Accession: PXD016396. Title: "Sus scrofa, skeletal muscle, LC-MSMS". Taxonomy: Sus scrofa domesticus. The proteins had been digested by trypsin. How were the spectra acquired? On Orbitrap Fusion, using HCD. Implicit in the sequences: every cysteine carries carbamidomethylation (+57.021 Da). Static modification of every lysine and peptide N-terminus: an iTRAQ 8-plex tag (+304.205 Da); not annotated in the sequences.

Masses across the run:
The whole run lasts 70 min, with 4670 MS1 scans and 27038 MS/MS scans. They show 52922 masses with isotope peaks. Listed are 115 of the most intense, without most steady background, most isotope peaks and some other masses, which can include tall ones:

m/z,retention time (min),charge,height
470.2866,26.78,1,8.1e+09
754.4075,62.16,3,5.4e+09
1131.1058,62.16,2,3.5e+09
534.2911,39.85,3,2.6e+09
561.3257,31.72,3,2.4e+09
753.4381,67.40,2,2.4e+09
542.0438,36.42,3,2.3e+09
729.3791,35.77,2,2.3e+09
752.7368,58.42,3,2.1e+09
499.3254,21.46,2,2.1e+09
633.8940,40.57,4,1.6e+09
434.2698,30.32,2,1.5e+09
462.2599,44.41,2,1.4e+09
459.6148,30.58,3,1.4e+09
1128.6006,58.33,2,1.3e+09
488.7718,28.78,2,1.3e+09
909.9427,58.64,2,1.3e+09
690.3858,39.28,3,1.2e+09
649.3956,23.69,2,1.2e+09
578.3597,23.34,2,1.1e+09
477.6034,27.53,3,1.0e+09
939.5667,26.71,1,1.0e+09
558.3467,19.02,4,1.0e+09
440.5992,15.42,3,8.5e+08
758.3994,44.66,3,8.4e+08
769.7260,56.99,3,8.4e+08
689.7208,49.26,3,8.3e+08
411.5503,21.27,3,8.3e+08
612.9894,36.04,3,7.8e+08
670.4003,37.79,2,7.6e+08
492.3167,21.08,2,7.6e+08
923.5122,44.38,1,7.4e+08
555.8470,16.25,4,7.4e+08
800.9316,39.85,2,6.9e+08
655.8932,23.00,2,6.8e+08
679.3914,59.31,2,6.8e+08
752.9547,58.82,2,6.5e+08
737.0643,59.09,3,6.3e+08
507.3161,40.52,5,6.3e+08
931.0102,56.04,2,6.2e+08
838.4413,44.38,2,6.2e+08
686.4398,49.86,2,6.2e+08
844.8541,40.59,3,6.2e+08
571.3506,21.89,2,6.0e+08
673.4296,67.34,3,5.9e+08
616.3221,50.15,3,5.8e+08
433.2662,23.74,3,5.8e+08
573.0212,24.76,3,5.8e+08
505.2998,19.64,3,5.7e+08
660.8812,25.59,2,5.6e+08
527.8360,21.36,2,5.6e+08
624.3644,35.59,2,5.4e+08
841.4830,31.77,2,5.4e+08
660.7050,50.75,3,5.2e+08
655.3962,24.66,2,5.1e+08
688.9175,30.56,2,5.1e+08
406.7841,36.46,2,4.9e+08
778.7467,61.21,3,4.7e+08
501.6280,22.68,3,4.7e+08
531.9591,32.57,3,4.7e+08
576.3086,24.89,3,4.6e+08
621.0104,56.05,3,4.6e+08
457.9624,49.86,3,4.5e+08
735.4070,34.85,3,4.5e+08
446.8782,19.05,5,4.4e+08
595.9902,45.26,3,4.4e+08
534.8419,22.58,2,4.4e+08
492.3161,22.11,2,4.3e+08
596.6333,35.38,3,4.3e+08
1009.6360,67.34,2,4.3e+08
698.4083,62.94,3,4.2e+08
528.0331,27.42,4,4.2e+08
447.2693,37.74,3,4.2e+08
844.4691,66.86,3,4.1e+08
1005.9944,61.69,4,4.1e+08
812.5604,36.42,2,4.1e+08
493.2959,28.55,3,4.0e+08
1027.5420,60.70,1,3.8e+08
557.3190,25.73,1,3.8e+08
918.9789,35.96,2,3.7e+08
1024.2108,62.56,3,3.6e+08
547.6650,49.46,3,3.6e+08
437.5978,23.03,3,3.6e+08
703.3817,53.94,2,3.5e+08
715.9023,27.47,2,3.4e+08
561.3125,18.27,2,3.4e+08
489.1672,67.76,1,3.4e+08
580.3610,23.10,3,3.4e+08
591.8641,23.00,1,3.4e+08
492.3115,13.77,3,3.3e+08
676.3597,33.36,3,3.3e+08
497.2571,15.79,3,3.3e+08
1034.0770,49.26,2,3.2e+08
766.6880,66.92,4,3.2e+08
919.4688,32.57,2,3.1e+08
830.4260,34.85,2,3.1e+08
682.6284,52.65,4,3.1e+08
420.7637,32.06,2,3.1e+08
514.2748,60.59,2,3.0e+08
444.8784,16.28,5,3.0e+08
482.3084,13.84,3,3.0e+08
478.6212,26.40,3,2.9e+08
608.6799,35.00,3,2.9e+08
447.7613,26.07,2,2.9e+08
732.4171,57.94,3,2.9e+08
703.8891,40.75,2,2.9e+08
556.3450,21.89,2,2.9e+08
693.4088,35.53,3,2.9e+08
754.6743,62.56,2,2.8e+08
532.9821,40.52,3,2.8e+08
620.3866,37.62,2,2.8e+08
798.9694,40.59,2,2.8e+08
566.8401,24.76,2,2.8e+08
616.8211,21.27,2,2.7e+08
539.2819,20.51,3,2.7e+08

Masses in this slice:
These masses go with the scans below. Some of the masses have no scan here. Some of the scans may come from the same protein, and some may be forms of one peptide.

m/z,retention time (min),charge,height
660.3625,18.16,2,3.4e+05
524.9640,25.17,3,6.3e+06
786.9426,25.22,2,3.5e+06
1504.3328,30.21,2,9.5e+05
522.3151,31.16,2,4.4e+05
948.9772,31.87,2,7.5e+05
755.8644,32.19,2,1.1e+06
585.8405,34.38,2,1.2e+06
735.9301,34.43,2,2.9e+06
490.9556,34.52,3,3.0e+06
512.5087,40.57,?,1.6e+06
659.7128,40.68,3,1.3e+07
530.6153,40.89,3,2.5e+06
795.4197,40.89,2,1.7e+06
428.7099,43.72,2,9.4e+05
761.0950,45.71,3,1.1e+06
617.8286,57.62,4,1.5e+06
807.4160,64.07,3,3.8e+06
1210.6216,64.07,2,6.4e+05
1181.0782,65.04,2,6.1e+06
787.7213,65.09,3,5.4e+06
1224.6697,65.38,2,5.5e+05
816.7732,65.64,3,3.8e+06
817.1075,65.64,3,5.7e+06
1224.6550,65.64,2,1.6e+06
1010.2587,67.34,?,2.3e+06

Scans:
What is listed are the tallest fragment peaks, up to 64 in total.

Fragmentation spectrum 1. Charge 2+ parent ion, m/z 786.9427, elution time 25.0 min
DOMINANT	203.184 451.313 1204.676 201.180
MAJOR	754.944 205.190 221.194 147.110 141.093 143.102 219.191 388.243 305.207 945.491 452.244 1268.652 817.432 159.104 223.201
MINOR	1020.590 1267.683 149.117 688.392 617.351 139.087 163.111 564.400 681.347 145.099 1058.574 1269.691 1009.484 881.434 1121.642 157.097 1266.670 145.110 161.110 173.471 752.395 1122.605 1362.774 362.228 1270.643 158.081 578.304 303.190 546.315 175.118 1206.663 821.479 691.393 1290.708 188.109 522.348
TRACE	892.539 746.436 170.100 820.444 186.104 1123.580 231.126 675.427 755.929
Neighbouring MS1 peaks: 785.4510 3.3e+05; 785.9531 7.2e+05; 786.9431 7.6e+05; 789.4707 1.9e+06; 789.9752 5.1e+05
Assignment: M(+15.99)TGAAEQIK - 0.99
Source protein: Translationally-controlled tumor protein (TPT1, P61288)
Peak assignments: 451.313: y1, 452.244: b1, 546.315: b3-CH4SO, 564.400: y2, 617.351: b4-CH4SO, 675.427: y3-NH3, 681.347: b4, 688.392: b5-CH4SO, 752.395: b5, 754.944: precursor-CH4SO^2, 817.432: b6-CH4SO, 881.434: b6, 892.539: y5, 945.491: b7-CH4SO, 1009.484: b7, 1020.590: y7, 1058.574: b8-CH4SO, 1121.642: y8

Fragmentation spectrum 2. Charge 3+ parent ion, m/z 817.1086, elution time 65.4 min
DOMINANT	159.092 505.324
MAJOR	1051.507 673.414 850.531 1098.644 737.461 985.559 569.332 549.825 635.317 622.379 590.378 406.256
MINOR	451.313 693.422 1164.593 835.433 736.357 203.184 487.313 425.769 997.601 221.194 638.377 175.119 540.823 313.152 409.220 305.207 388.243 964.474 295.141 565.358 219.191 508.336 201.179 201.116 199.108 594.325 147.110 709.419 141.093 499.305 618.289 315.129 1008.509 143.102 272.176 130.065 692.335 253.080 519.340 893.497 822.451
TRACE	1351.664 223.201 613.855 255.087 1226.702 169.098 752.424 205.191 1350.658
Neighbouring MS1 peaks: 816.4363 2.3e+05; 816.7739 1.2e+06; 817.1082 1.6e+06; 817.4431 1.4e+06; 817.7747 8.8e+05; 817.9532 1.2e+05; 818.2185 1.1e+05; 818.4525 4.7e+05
Assignment: TVPAPTNLWISEVTPESFR isolated at M+1 - 0.99
Source protein: Collagen alpha-1(XII) chain (COL12A1, A0A4X1UX90)
Peak assignments: 159.092: imm. W, 169.098: int PA, 175.119: y1, 199.108: int PT, 295.141: int PTN-H2O, 313.152: int PTN, 406.256: b1, 409.220: y3, 487.313: b2-H2O, 505.324: b2, 594.325: int PAPTNL, 618.289: y5-NH3, 635.317: y5, 673.414: b4, 736.357: y6, 835.433: y7, 964.474: y8, 985.559: b7, 1051.507: y9, 1098.644: b8, 1164.593: y10, 1350.658: y11, 1351.664: y11 iso1

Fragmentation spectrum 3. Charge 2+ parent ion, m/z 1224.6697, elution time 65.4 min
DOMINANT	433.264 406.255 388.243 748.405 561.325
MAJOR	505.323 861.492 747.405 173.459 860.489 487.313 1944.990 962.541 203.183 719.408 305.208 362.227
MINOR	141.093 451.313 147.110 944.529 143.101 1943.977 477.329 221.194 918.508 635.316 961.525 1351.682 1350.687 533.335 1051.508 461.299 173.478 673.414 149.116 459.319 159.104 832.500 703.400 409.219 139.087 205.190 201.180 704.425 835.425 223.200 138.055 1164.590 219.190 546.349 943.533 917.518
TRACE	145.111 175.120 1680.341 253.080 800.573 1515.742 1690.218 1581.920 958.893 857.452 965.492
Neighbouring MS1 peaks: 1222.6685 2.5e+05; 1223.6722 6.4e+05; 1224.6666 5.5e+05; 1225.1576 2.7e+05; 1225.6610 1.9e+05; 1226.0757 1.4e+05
Assignment: TVPAPTNLWISEVTPESFR - 0.90
Source protein: Collagen alpha-1(XII) chain (COL12A1, A0A4X1UX90)
Peak assignments: 175.120: y1, 406.255: b1, 409.219: y3, 477.329: a2, 487.313: b2-H2O, 505.323: b2, 635.316: y5, 673.414: b4, 835.425: y7, 1051.508: y9, 1164.590: y10, 1350.687: y11, 1351.682: y11 iso1, 1943.977: y17, 1944.990: y17 iso1

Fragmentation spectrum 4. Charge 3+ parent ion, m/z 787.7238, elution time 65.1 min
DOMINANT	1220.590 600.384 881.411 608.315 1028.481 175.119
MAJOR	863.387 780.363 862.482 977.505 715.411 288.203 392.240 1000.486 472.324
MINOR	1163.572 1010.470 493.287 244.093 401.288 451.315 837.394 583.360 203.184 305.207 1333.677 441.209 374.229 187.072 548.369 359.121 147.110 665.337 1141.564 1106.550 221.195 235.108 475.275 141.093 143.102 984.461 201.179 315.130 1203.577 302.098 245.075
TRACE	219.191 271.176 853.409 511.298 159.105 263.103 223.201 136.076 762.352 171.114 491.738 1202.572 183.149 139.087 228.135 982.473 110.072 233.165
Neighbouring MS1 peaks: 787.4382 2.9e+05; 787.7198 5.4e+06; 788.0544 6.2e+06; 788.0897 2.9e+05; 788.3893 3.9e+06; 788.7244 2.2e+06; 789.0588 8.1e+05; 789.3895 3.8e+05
Assignment: STN(+0.98)GDTFLGGEDFDQALLR - 0.99
Source protein: Stress-70 protein, mitochondrial (HSPA9, A0A287ADJ2)
Peak assignments: 171.114: int LG, 175.119: y1, 187.072: int GE, 228.135: int LGG, 235.108: int DF-CO, 244.093: int DQ, 245.075: int ED, 263.103: int DF, 271.176: y2-NH3, 288.203: y2, 302.098: int GED, 315.130: int DQA, 359.121: int GGED, 392.240: b1, 401.288: y3, 472.324: y4, 475.275: b2-H2O, 493.287: b2, 583.360: y5-NH3, 600.384: y5, 608.315: b3, 665.337: b4, 715.411: y6, 762.352: b5-H2O, 780.363: b5, 862.482: y7, 881.411: b6, 977.505: y8, 1000.486: a7, 1010.470: b7-H2O, 1028.481: b7, 1106.550: y9, 1141.564: b8, 1163.572: y10, 1202.572: y11-H2O, 1203.577: y11-NH3, 1220.590: y11, 1333.677: y12

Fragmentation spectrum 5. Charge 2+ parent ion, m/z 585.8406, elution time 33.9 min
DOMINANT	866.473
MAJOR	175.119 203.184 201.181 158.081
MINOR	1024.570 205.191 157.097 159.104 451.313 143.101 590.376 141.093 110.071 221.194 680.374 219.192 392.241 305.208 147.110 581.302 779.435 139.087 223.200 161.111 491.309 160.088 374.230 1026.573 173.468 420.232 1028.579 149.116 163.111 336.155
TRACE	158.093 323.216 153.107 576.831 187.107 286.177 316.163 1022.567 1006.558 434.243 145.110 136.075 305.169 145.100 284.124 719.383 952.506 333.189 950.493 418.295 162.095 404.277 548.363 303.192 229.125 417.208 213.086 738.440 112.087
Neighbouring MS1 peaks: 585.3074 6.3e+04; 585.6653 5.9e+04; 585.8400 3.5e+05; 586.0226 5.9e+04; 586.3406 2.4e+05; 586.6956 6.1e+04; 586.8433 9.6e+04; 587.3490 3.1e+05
Assignment: SVVFTSAR - 0.99
Source protein: carbonic anhydrase (CA14, A0A8D0SX25)
Peak assignments: 112.087: imm. R-NH3, 158.093: y1-NH3, 175.119: y1, 316.163: y3-NH3, 333.189: y3, 336.155: int FTS, 392.241: b1, 417.208: y4-NH3, 434.243: y4, 491.309: b2, 576.831: precursor-H2O^2, 581.302: y5, 590.376: b3, 680.374: y6, 779.435: y7

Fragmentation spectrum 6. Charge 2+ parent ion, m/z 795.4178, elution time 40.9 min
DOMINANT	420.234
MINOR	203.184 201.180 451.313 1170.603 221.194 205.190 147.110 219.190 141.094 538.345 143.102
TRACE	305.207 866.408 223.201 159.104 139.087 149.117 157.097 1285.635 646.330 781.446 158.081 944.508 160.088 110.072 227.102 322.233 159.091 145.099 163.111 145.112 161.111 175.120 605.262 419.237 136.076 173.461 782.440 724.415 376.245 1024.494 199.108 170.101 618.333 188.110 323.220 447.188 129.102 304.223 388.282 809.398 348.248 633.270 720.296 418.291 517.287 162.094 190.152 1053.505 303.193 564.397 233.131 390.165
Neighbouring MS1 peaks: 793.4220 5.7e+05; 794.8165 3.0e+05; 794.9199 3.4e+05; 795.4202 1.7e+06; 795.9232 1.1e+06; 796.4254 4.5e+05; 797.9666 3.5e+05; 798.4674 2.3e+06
Assignment: DPEYGWSK - 0.99
Source protein: Kelch-like protein 31 (KLHL31, A0A8D1QUD8)
Peak assignments: 136.076: imm. Y, 159.091: imm. W, 227.102: int PE, 305.207: cleaved tag, 390.165: int PEY, 420.234: b1, 451.313: y1, 517.287: b2, 538.345: y2, 618.333: a3, 646.330: b3, 720.296: int PEYGWS, 724.415: y3, 781.446: y4, 809.398: b4, 866.408: b5, 944.508: y5, 1170.603: y7

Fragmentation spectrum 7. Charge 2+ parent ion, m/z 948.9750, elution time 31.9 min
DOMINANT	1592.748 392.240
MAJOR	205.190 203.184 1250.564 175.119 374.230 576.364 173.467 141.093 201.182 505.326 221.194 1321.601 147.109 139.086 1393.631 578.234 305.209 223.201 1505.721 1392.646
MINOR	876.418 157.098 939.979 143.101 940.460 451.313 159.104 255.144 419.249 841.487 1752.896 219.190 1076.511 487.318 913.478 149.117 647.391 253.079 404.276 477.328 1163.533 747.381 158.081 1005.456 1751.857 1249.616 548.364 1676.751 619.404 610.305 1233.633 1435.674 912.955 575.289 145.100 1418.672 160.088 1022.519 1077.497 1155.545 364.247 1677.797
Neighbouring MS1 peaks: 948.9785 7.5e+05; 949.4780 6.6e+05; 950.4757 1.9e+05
Assignment: SLAASSAEETAGSAQGR - 0.99
Source protein: Laminin subunit beta-2 (LAMB2, A0A8D0Q8X1)
Peak assignments: 175.119: y1, 364.247: a1, 392.240: b1, 477.328: a2, 487.318: b2-H2O, 505.326: b2, 548.364: a3, 575.289: y6, 576.364: b3, 647.391: b4, 747.381: y8, 876.418: y9, 939.979: precursor-H2O^2, 940.460: precursor-NH3^2, 1005.456: y10, 1076.511: y11, 1163.533: y12, 1233.633: b10-H2O, 1250.564: y13, 1321.601: y14, 1392.646: y15, 1505.721: y16

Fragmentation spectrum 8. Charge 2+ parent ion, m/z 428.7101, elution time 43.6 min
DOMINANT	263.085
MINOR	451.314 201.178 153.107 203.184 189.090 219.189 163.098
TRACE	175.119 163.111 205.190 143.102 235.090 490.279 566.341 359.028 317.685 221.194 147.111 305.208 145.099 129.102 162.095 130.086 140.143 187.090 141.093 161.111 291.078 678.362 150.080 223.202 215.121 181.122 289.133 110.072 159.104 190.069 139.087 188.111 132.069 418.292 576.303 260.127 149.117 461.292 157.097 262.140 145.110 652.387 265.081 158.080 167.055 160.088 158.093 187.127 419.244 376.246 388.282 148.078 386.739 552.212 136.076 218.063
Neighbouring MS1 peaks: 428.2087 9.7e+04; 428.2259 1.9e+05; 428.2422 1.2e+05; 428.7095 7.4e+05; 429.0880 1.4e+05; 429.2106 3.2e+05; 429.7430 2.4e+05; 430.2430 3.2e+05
Assignment: unknown

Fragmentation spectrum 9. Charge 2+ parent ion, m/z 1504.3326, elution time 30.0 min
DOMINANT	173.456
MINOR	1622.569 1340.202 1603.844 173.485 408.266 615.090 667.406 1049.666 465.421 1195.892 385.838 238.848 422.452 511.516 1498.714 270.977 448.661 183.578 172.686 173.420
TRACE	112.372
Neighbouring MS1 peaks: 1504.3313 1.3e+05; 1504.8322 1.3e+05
Assignment: not identified

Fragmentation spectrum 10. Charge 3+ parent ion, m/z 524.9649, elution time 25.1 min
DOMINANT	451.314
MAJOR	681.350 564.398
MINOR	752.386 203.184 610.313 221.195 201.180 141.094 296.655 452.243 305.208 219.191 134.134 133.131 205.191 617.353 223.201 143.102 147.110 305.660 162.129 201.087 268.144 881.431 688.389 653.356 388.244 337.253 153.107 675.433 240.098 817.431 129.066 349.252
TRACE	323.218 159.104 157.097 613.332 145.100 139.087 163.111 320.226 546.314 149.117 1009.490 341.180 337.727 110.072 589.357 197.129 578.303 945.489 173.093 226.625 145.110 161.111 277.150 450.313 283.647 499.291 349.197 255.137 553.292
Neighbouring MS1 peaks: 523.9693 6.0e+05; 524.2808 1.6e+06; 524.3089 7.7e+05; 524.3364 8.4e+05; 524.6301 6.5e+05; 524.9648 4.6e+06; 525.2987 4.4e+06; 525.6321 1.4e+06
The same neutral mass as scan 1, at another charge and at about the same time. The peaks in common include that scan's b1, b4, b5, b6, b7, y1 and y2.
Assignment: M(+15.99)TGAAEQIK - 0.99
Source protein: Translationally-controlled tumor protein (TPT1, P61288)
Peak assignments: 451.314: y1, 452.243: b1, 546.314: b3-CH4SO, 553.292: b2, 564.398: y2, 610.313: b3, 617.353: b4-CH4SO, 653.356: a4, 675.433: y3-NH3, 681.350: b4, 688.389: b5-CH4SO, 752.386: b5, 817.431: b6-CH4SO, 881.431: b6, 945.489: b7-CH4SO, 1009.490: b7

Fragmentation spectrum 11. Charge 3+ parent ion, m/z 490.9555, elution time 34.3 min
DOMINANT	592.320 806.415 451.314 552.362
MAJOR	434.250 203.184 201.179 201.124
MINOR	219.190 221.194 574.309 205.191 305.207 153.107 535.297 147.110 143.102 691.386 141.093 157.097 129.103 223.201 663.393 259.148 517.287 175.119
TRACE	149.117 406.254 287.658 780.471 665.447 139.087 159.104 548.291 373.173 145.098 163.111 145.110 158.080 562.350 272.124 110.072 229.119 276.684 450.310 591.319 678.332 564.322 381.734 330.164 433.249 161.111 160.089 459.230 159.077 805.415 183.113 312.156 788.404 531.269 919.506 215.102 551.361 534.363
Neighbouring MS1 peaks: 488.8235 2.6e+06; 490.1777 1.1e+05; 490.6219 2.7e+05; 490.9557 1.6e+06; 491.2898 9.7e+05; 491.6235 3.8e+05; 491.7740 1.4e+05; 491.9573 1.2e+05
Assignment: ETGVDLTK - 0.99
Source protein: Stress-70 protein, mitochondrial (HSPA9, A0A287ADJ2)
Peak assignments: 129.103: int GV-CO, 157.097: int GV, 159.077: int TG, 201.124: int DL-CO, 215.102: int VD, 229.119: int DL, 272.124: int GVD, 276.684: y2^2, 330.164: int DLT, 381.734: y4-H2O^2, 406.254: a1, 434.250: b1, 451.314: y1, 517.287: b2-H2O, 535.297: b2, 552.362: y2, 564.322: a3, 574.309: b3-H2O, 592.320: b3, 663.393: a4, 665.447: y3, 691.386: b4, 780.471: y4, 788.404: b5-H2O, 806.415: b5, 919.506: b6

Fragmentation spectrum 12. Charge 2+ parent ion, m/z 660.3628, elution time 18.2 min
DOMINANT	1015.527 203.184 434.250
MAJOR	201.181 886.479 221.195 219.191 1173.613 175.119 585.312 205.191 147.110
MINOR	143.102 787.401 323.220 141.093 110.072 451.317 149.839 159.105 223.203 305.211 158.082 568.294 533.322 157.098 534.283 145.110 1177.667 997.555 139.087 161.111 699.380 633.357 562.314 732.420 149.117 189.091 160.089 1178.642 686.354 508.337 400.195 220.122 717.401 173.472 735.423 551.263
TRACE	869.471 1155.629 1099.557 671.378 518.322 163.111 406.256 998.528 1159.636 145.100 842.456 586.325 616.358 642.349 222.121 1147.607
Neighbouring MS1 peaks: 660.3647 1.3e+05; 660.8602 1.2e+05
Assignment: EVTTPANQR - 0.80
Source protein: Collagen alpha-1(XII) chain (COL12A1, A0A4X1UX90), if the peptide is right
Peak assignments: 175.119: y1, 305.211: cleaved tag, 400.195: y3-NH3, 406.256: a1, 434.250: b1, 533.322: b2, 568.294: y5-NH3, 585.312: y5, 616.358: b3-H2O, 686.354: y6, 717.401: b4-H2O, 735.423: b4, 787.401: y7, 886.479: y8

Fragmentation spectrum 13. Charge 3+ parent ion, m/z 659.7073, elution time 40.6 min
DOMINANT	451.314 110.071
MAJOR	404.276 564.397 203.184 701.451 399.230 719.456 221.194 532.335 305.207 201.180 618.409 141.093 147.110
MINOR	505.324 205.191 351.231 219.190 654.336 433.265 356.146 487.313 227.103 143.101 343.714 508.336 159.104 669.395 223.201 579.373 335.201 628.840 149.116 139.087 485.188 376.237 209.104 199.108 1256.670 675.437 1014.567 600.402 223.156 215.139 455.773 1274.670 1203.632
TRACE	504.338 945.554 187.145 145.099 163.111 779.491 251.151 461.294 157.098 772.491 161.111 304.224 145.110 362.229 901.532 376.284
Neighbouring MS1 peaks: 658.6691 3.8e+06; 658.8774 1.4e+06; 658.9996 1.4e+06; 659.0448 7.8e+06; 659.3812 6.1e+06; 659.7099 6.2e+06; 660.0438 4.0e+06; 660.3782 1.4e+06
Assignment: GAVHQLCQSLAGK - 0.99
Source protein: Dihydropteridine reductase (QDPR, Q8MJ30)
Peak assignments: 110.071: imm. H, 335.201: b4^2, 362.229: b1, 399.230: b5^2, 433.265: b2, 451.314: y1, 455.773: b6^2, 504.338: a3, 508.336: y2, 532.335: b3, 579.373: y3, 669.395: b4, 675.437: y4-NH3, 779.491: y5
Another precursor seems to contribute: VTLTPEEEAHLK [z=3] - 505.324: b2, 564.397: y2, 618.409: b3, 719.456: b4, 772.491: y4, 901.532: y5, 945.554: b6, 1203.632: b8, 1256.670: y8, 1274.670: b9

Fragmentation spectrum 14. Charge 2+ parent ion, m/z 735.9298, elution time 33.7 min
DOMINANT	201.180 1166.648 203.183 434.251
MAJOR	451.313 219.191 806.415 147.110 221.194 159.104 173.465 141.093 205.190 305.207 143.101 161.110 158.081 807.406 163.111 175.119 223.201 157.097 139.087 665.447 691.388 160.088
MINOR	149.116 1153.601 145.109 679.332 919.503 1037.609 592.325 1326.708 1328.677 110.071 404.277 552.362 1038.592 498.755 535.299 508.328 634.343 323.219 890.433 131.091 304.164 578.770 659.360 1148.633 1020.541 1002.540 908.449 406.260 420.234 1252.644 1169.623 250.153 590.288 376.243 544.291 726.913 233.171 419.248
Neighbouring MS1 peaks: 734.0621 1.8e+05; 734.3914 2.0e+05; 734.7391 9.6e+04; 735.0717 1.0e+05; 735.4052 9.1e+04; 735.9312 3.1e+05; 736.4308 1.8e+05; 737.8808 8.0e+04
Same neutral mass as scan 11, in a different charge state. Recurring here: scan 11's b2, b3, b4, b5, b6, y1, y2 and y3.
Assignment: ETGVDLTK - 0.99
Source protein: Stress-70 protein, mitochondrial (HSPA9, A0A287ADJ2)
Peak assignments: 406.260: a1, 434.251: b1, 451.313: y1, 535.299: b2, 552.362: y2, 592.325: b3, 665.447: y3, 691.388: b4, 806.415: b5, 919.503: b6, 1002.540: b7-H2O, 1020.541: b7, 1037.609: y7

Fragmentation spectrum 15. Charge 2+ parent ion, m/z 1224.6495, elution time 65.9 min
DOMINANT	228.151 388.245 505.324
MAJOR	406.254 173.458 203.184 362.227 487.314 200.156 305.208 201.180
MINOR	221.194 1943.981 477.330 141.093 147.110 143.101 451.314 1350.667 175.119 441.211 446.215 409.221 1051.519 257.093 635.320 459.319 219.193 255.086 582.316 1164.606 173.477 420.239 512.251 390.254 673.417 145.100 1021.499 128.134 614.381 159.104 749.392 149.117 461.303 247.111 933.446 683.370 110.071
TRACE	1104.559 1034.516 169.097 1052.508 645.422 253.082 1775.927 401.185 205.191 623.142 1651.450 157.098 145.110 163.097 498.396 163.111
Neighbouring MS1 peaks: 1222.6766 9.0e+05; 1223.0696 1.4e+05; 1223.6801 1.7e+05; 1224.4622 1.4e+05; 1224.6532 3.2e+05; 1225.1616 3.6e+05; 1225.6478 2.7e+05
The same precursor as scan 3. Recurring here: that scan's b4, y1, y3, y5, y9, y10, y11 and y17.
Assignment: TVPAPTNLWISEVTPESFR - 0.99
Source protein: Collagen alpha-1(XII) chain (COL12A1, A0A4X1UX90)
Peak assignments: 175.119: y1, 406.254: b1, 409.221: y3, 477.330: a2, 487.314: b2-H2O, 505.324: b2, 635.320: y5, 645.422: a4, 673.417: b4, 1051.519: y9, 1164.606: y10, 1350.667: y11, 1775.927: y15, 1943.981: y17

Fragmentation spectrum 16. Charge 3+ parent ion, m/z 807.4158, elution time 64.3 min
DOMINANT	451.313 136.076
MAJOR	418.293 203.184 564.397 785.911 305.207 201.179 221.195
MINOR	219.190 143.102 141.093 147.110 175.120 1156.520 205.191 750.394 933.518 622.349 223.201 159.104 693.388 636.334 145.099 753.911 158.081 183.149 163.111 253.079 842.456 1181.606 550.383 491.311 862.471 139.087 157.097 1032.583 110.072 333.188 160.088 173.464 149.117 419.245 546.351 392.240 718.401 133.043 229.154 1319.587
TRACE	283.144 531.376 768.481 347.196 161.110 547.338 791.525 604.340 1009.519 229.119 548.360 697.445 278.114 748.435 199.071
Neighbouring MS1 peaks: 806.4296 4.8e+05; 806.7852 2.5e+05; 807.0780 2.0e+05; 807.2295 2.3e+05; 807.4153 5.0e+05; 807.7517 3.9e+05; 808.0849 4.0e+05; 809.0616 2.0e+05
Assignment: SVMASCSEYFYNILK - 0.99
Source protein: Kelch-like protein 31 (KLHL31, A0A8D1QUD8)
Peak assignments: 133.043: imm. C(cam), 136.076: imm. Y, 392.240: b1, 451.313: y1, 491.311: b2, 564.397: y2, 604.340: b3-H2O, 622.349: b3, 693.388: b4, 791.525: y4, 1156.520: b8, 1319.587: b9

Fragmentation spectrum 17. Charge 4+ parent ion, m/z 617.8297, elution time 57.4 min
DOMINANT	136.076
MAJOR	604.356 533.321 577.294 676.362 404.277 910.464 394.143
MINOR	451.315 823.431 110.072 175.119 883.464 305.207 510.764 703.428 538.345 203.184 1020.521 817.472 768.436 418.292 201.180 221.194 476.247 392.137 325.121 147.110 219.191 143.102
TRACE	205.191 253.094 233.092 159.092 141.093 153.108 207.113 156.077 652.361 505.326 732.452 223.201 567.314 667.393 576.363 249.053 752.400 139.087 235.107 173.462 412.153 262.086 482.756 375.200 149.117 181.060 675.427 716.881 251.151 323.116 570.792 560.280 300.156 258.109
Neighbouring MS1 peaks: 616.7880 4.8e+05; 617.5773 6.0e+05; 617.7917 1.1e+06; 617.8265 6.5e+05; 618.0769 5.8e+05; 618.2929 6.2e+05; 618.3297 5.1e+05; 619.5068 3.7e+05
Assignment: VEAVNM(+15.99)AEGIIHDTESK isolated at M+1 - 0.99
Source protein: Stress-70 protein, mitochondrial (HSPA9, A0A287ADJ2)
Peak assignments: 110.072: imm. H, 258.109: int AEG, 300.156: int EAV, 404.277: b1, 451.315: y1, 505.326: a2, 510.764: y6^2, 533.321: b2, 538.345: y2, 567.314: y7^2, 576.363: a3, 604.356: b3, 652.361: y9^2, 667.393: y3, 675.427: a4, 703.428: b4, 716.881: y10^2, 752.400: y11^2, 768.436: y4, 817.472: b5, 883.464: y5, 1020.521: y6

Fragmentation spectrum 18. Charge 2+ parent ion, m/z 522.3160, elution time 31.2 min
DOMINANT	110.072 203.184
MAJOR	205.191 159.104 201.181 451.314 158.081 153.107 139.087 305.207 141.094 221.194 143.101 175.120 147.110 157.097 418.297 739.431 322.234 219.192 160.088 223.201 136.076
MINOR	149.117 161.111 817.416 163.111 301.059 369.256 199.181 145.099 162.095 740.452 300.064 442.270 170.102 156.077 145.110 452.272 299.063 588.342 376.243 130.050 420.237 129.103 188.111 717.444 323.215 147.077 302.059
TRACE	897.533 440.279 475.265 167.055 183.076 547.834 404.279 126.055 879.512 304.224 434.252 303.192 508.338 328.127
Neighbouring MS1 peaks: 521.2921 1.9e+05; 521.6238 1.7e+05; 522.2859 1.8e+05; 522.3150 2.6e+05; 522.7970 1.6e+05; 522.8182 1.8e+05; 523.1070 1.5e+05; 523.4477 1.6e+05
Assignment: no peptide assigned

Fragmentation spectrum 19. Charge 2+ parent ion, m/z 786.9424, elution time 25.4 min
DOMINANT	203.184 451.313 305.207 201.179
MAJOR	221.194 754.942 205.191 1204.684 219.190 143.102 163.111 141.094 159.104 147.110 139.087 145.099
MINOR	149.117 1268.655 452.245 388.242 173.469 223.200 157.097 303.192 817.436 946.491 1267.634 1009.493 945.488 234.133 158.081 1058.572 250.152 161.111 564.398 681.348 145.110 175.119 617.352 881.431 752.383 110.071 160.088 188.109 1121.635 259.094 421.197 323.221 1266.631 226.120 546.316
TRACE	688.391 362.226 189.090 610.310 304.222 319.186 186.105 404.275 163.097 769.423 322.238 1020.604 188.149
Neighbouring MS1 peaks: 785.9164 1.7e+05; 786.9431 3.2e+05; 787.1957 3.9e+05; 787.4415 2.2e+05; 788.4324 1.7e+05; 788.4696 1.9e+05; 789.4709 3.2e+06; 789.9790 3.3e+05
Same precursor as scan 1 and at about the same time. Shared peaks include that scan's b4, b5, b6, b7, y1, y2, y7 and y8.
Assignment: M(+15.99)TGAAEQIK - 0.90
Source protein: Translationally-controlled tumor protein (TPT1, P61288)
Peak assignments: 451.313: y1, 452.245: b1, 546.316: b3-CH4SO, 564.398: y2, 610.310: b3, 617.352: b4-CH4SO, 681.348: b4, 688.391: b5-CH4SO, 752.383: b5, 754.942: precursor-CH4SO^2, 881.431: b6, 945.488: b7-CH4SO, 946.491: b7-CH4SO iso1, 1009.493: b7, 1020.604: y7, 1058.572: b8-CH4SO, 1121.635: y8

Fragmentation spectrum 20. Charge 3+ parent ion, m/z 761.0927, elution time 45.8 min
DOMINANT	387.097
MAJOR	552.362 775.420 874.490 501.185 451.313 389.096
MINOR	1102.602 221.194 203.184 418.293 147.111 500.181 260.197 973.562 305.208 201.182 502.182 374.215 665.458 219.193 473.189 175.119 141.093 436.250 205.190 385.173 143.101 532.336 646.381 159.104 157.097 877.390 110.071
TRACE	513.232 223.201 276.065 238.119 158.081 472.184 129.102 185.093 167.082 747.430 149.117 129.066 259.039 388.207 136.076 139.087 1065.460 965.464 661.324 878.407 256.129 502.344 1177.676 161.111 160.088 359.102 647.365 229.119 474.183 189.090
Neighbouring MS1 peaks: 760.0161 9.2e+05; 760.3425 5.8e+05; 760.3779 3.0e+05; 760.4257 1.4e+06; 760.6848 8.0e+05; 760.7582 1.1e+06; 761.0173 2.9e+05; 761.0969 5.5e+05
Assignment: INNEVVEPSAEQITK isolated at M+2 - 0.99
Source protein: Histamine N-methyltransferase (HNMT, A0A4X1SZX3)
Peak assignments: 238.119: int PSA-H2O, 256.129: int PSA, 385.173: int EPSA, 418.293: b1, 451.313: y1, 513.232: int PSAEQ, 532.336: b2, 552.362: y2, 646.381: b3, 665.458: y3, 747.430: a4, 775.420: b4, 874.490: b5, 973.562: b6, 1102.602: b7, 1177.676: y8

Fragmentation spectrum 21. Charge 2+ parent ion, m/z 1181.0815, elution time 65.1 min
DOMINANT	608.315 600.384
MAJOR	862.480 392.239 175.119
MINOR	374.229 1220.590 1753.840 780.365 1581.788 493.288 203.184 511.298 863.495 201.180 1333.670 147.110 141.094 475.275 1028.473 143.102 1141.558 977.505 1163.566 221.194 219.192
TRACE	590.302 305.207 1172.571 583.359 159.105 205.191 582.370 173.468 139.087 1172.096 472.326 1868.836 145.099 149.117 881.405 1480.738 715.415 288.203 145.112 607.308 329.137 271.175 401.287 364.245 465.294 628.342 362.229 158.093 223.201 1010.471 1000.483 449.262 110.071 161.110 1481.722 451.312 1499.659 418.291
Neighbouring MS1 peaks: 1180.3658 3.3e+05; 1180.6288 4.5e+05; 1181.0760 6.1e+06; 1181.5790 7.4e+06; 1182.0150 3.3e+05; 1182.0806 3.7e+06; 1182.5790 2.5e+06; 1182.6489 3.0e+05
Same neutral mass as scan 4, at another charge and at about the same time. Shared peaks include scan 4's y4, y5, y6, y7, y8, y10, y11 and y12.
Assignment: STN(+0.98)GDTFLGGEDFDQALLR - 0.99
Source protein: Stress-70 protein, mitochondrial (HSPA9, A0A287ADJ2)
Peak assignments: 158.093: y1-NH3, 175.119: y1, 271.175: y2-NH3, 288.203: y2, 364.245: a1, 392.239: b1, 401.287: y3, 465.294: a2, 472.326: y4, 475.275: b2-H2O, 493.288: b2, 583.359: y5-NH3, 590.302: b3-H2O, 600.384: y5, 608.315: b3, 715.415: y6, 780.365: b5, 862.480: y7, 881.405: b6, 977.505: y8, 1000.483: a7, 1010.471: b7-H2O, 1028.473: b7, 1141.558: b8, 1163.566: y10, 1172.096: precursor-H2O^2, 1172.571: precursor-NH3^2, 1220.590: y11, 1333.670: y12, 1480.738: y13, 1499.659: b12, 1581.788: y14, 1753.840: y16, 1868.836: y17

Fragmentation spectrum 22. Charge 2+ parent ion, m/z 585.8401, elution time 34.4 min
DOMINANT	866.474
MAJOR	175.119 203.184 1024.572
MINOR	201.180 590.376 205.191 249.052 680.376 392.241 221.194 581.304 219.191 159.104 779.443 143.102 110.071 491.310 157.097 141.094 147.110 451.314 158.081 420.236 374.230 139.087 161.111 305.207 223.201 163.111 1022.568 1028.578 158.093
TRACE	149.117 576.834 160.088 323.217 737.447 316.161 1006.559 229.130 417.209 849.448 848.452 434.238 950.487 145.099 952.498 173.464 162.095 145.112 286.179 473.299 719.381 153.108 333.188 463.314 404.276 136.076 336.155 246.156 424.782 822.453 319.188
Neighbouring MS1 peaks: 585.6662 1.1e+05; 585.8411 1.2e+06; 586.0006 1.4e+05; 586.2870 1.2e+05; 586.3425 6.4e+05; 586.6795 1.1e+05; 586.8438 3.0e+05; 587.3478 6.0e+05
Same precursor as scan 5 and at about the same time. Recurring here: that scan's b2, b3, y1, y3, y4, y5, y6 and y7.
Assignment: SVVFTSAR - 0.99
Source protein: carbonic anhydrase (CA14, A0A8D0SX25)
Peak assignments: 158.093: y1-NH3, 175.119: y1, 229.130: y2-NH3, 246.156: y2, 316.161: y3-NH3, 333.188: y3, 336.155: int FTS, 392.241: b1, 417.209: y4-NH3, 434.238: y4, 463.314: a2, 473.299: b2-H2O, 491.310: b2, 576.834: precursor-H2O^2, 581.304: y5, 590.376: b3, 680.376: y6, 737.447: b4, 779.443: y7

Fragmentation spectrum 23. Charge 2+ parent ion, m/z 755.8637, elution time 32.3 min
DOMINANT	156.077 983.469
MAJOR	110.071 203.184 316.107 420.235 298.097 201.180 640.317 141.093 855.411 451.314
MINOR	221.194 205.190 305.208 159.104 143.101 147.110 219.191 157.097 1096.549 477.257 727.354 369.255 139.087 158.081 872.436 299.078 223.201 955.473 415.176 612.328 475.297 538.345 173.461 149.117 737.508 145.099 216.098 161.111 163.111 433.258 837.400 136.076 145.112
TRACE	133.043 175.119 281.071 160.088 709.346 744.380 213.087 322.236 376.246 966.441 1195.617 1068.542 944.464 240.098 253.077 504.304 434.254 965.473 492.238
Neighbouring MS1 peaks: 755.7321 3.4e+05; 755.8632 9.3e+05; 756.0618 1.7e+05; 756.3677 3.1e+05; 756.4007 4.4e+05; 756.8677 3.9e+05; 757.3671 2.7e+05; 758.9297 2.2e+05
Assignment: DGYSQQIVCH - 0.99
Source protein: Laminin subunit beta-2 (LAMB2, A0A8D0Q8X1)
Peak assignments: 110.071: imm. H, 133.043: imm. C(cam), 136.076: imm. Y, 156.077: y1, 216.098: int SQ, 298.097: y2-H2O, 316.107: y2, 415.176: y3, 420.235: b1, 477.257: b2, 612.328: a3, 640.317: b3, 709.346: b4-H2O, 727.354: b4, 837.400: b5-H2O, 855.411: b5, 955.473: a6, 965.473: b6-H2O, 966.441: b6-NH3, 983.469: b6, 1096.549: b7, 1195.617: b8

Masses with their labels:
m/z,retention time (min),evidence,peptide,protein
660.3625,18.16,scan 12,EVTTPANQR (uncertain),"COL12A1, if the peptide is right"
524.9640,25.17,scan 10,M(+15.99)TGAAEQIK,TPT1
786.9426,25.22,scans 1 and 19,M(+15.99)TGAAEQIK,TPT1
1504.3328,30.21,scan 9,unlabelled,-
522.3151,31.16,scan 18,unlabelled,-
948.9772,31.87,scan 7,SLAASSAEETAGSAQGR,LAMB2
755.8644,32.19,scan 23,DGYSQQIVCH,LAMB2
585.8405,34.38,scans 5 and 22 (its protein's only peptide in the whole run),SVVFTSAR,CA14 (rests on one peptide)
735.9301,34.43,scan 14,ETGVDLTK,HSPA9
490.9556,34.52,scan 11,ETGVDLTK,HSPA9
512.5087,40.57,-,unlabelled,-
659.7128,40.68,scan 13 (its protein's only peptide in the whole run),GAVHQLCQSLAGK,QDPR (rests on one peptide)
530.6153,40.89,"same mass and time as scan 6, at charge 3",DPEYGWSK,KLHL31
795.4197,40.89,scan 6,DPEYGWSK,KLHL31
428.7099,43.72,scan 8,unlabelled,-
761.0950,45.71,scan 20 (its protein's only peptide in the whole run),INNEVVEPSAEQITK isolated at M+2,HNMT (rests on one peptide)
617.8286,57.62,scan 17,VEAVNM(+15.99)AEGIIHDTESK isolated at M+1,HSPA9
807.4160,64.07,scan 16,SVMASCSEYFYNILK,KLHL31
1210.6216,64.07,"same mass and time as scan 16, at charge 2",SVMASCSEYFYNILK,KLHL31
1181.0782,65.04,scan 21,STN(+0.98)GDTFLGGEDFDQALLR,HSPA9
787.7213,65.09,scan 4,STN(+0.98)GDTFLGGEDFDQALLR,HSPA9
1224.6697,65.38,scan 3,TVPAPTNLWISEVTPESFR,COL12A1
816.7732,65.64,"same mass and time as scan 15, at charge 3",TVPAPTNLWISEVTPESFR,COL12A1
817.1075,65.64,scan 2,TVPAPTNLWISEVTPESFR isolated at M+1,COL12A1
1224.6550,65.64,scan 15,TVPAPTNLWISEVTPESFR,COL12A1
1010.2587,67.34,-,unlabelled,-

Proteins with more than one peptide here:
- Scans 4, 11, 14, 17 and 21: 3 peptides of Stress-70 protein, mitochondrial (HSPA9, A0A287ADJ2). These scans cover residues 266-284, 293-300 and 579-595 of its 679 residues.
- Scans 6 and 16: 2 peptides of Kelch-like protein 31 (KLHL31, A0A8D1QUD8). These scans cover residues 89-103 and 340-347 of its 634 residues.
- Scans 7 and 23: 2 peptides of Laminin subunit beta-2 (LAMB2, A0A8D0Q8X1). These scans cover residues 1034-1043 and 1766-1782 of its 1886 residues.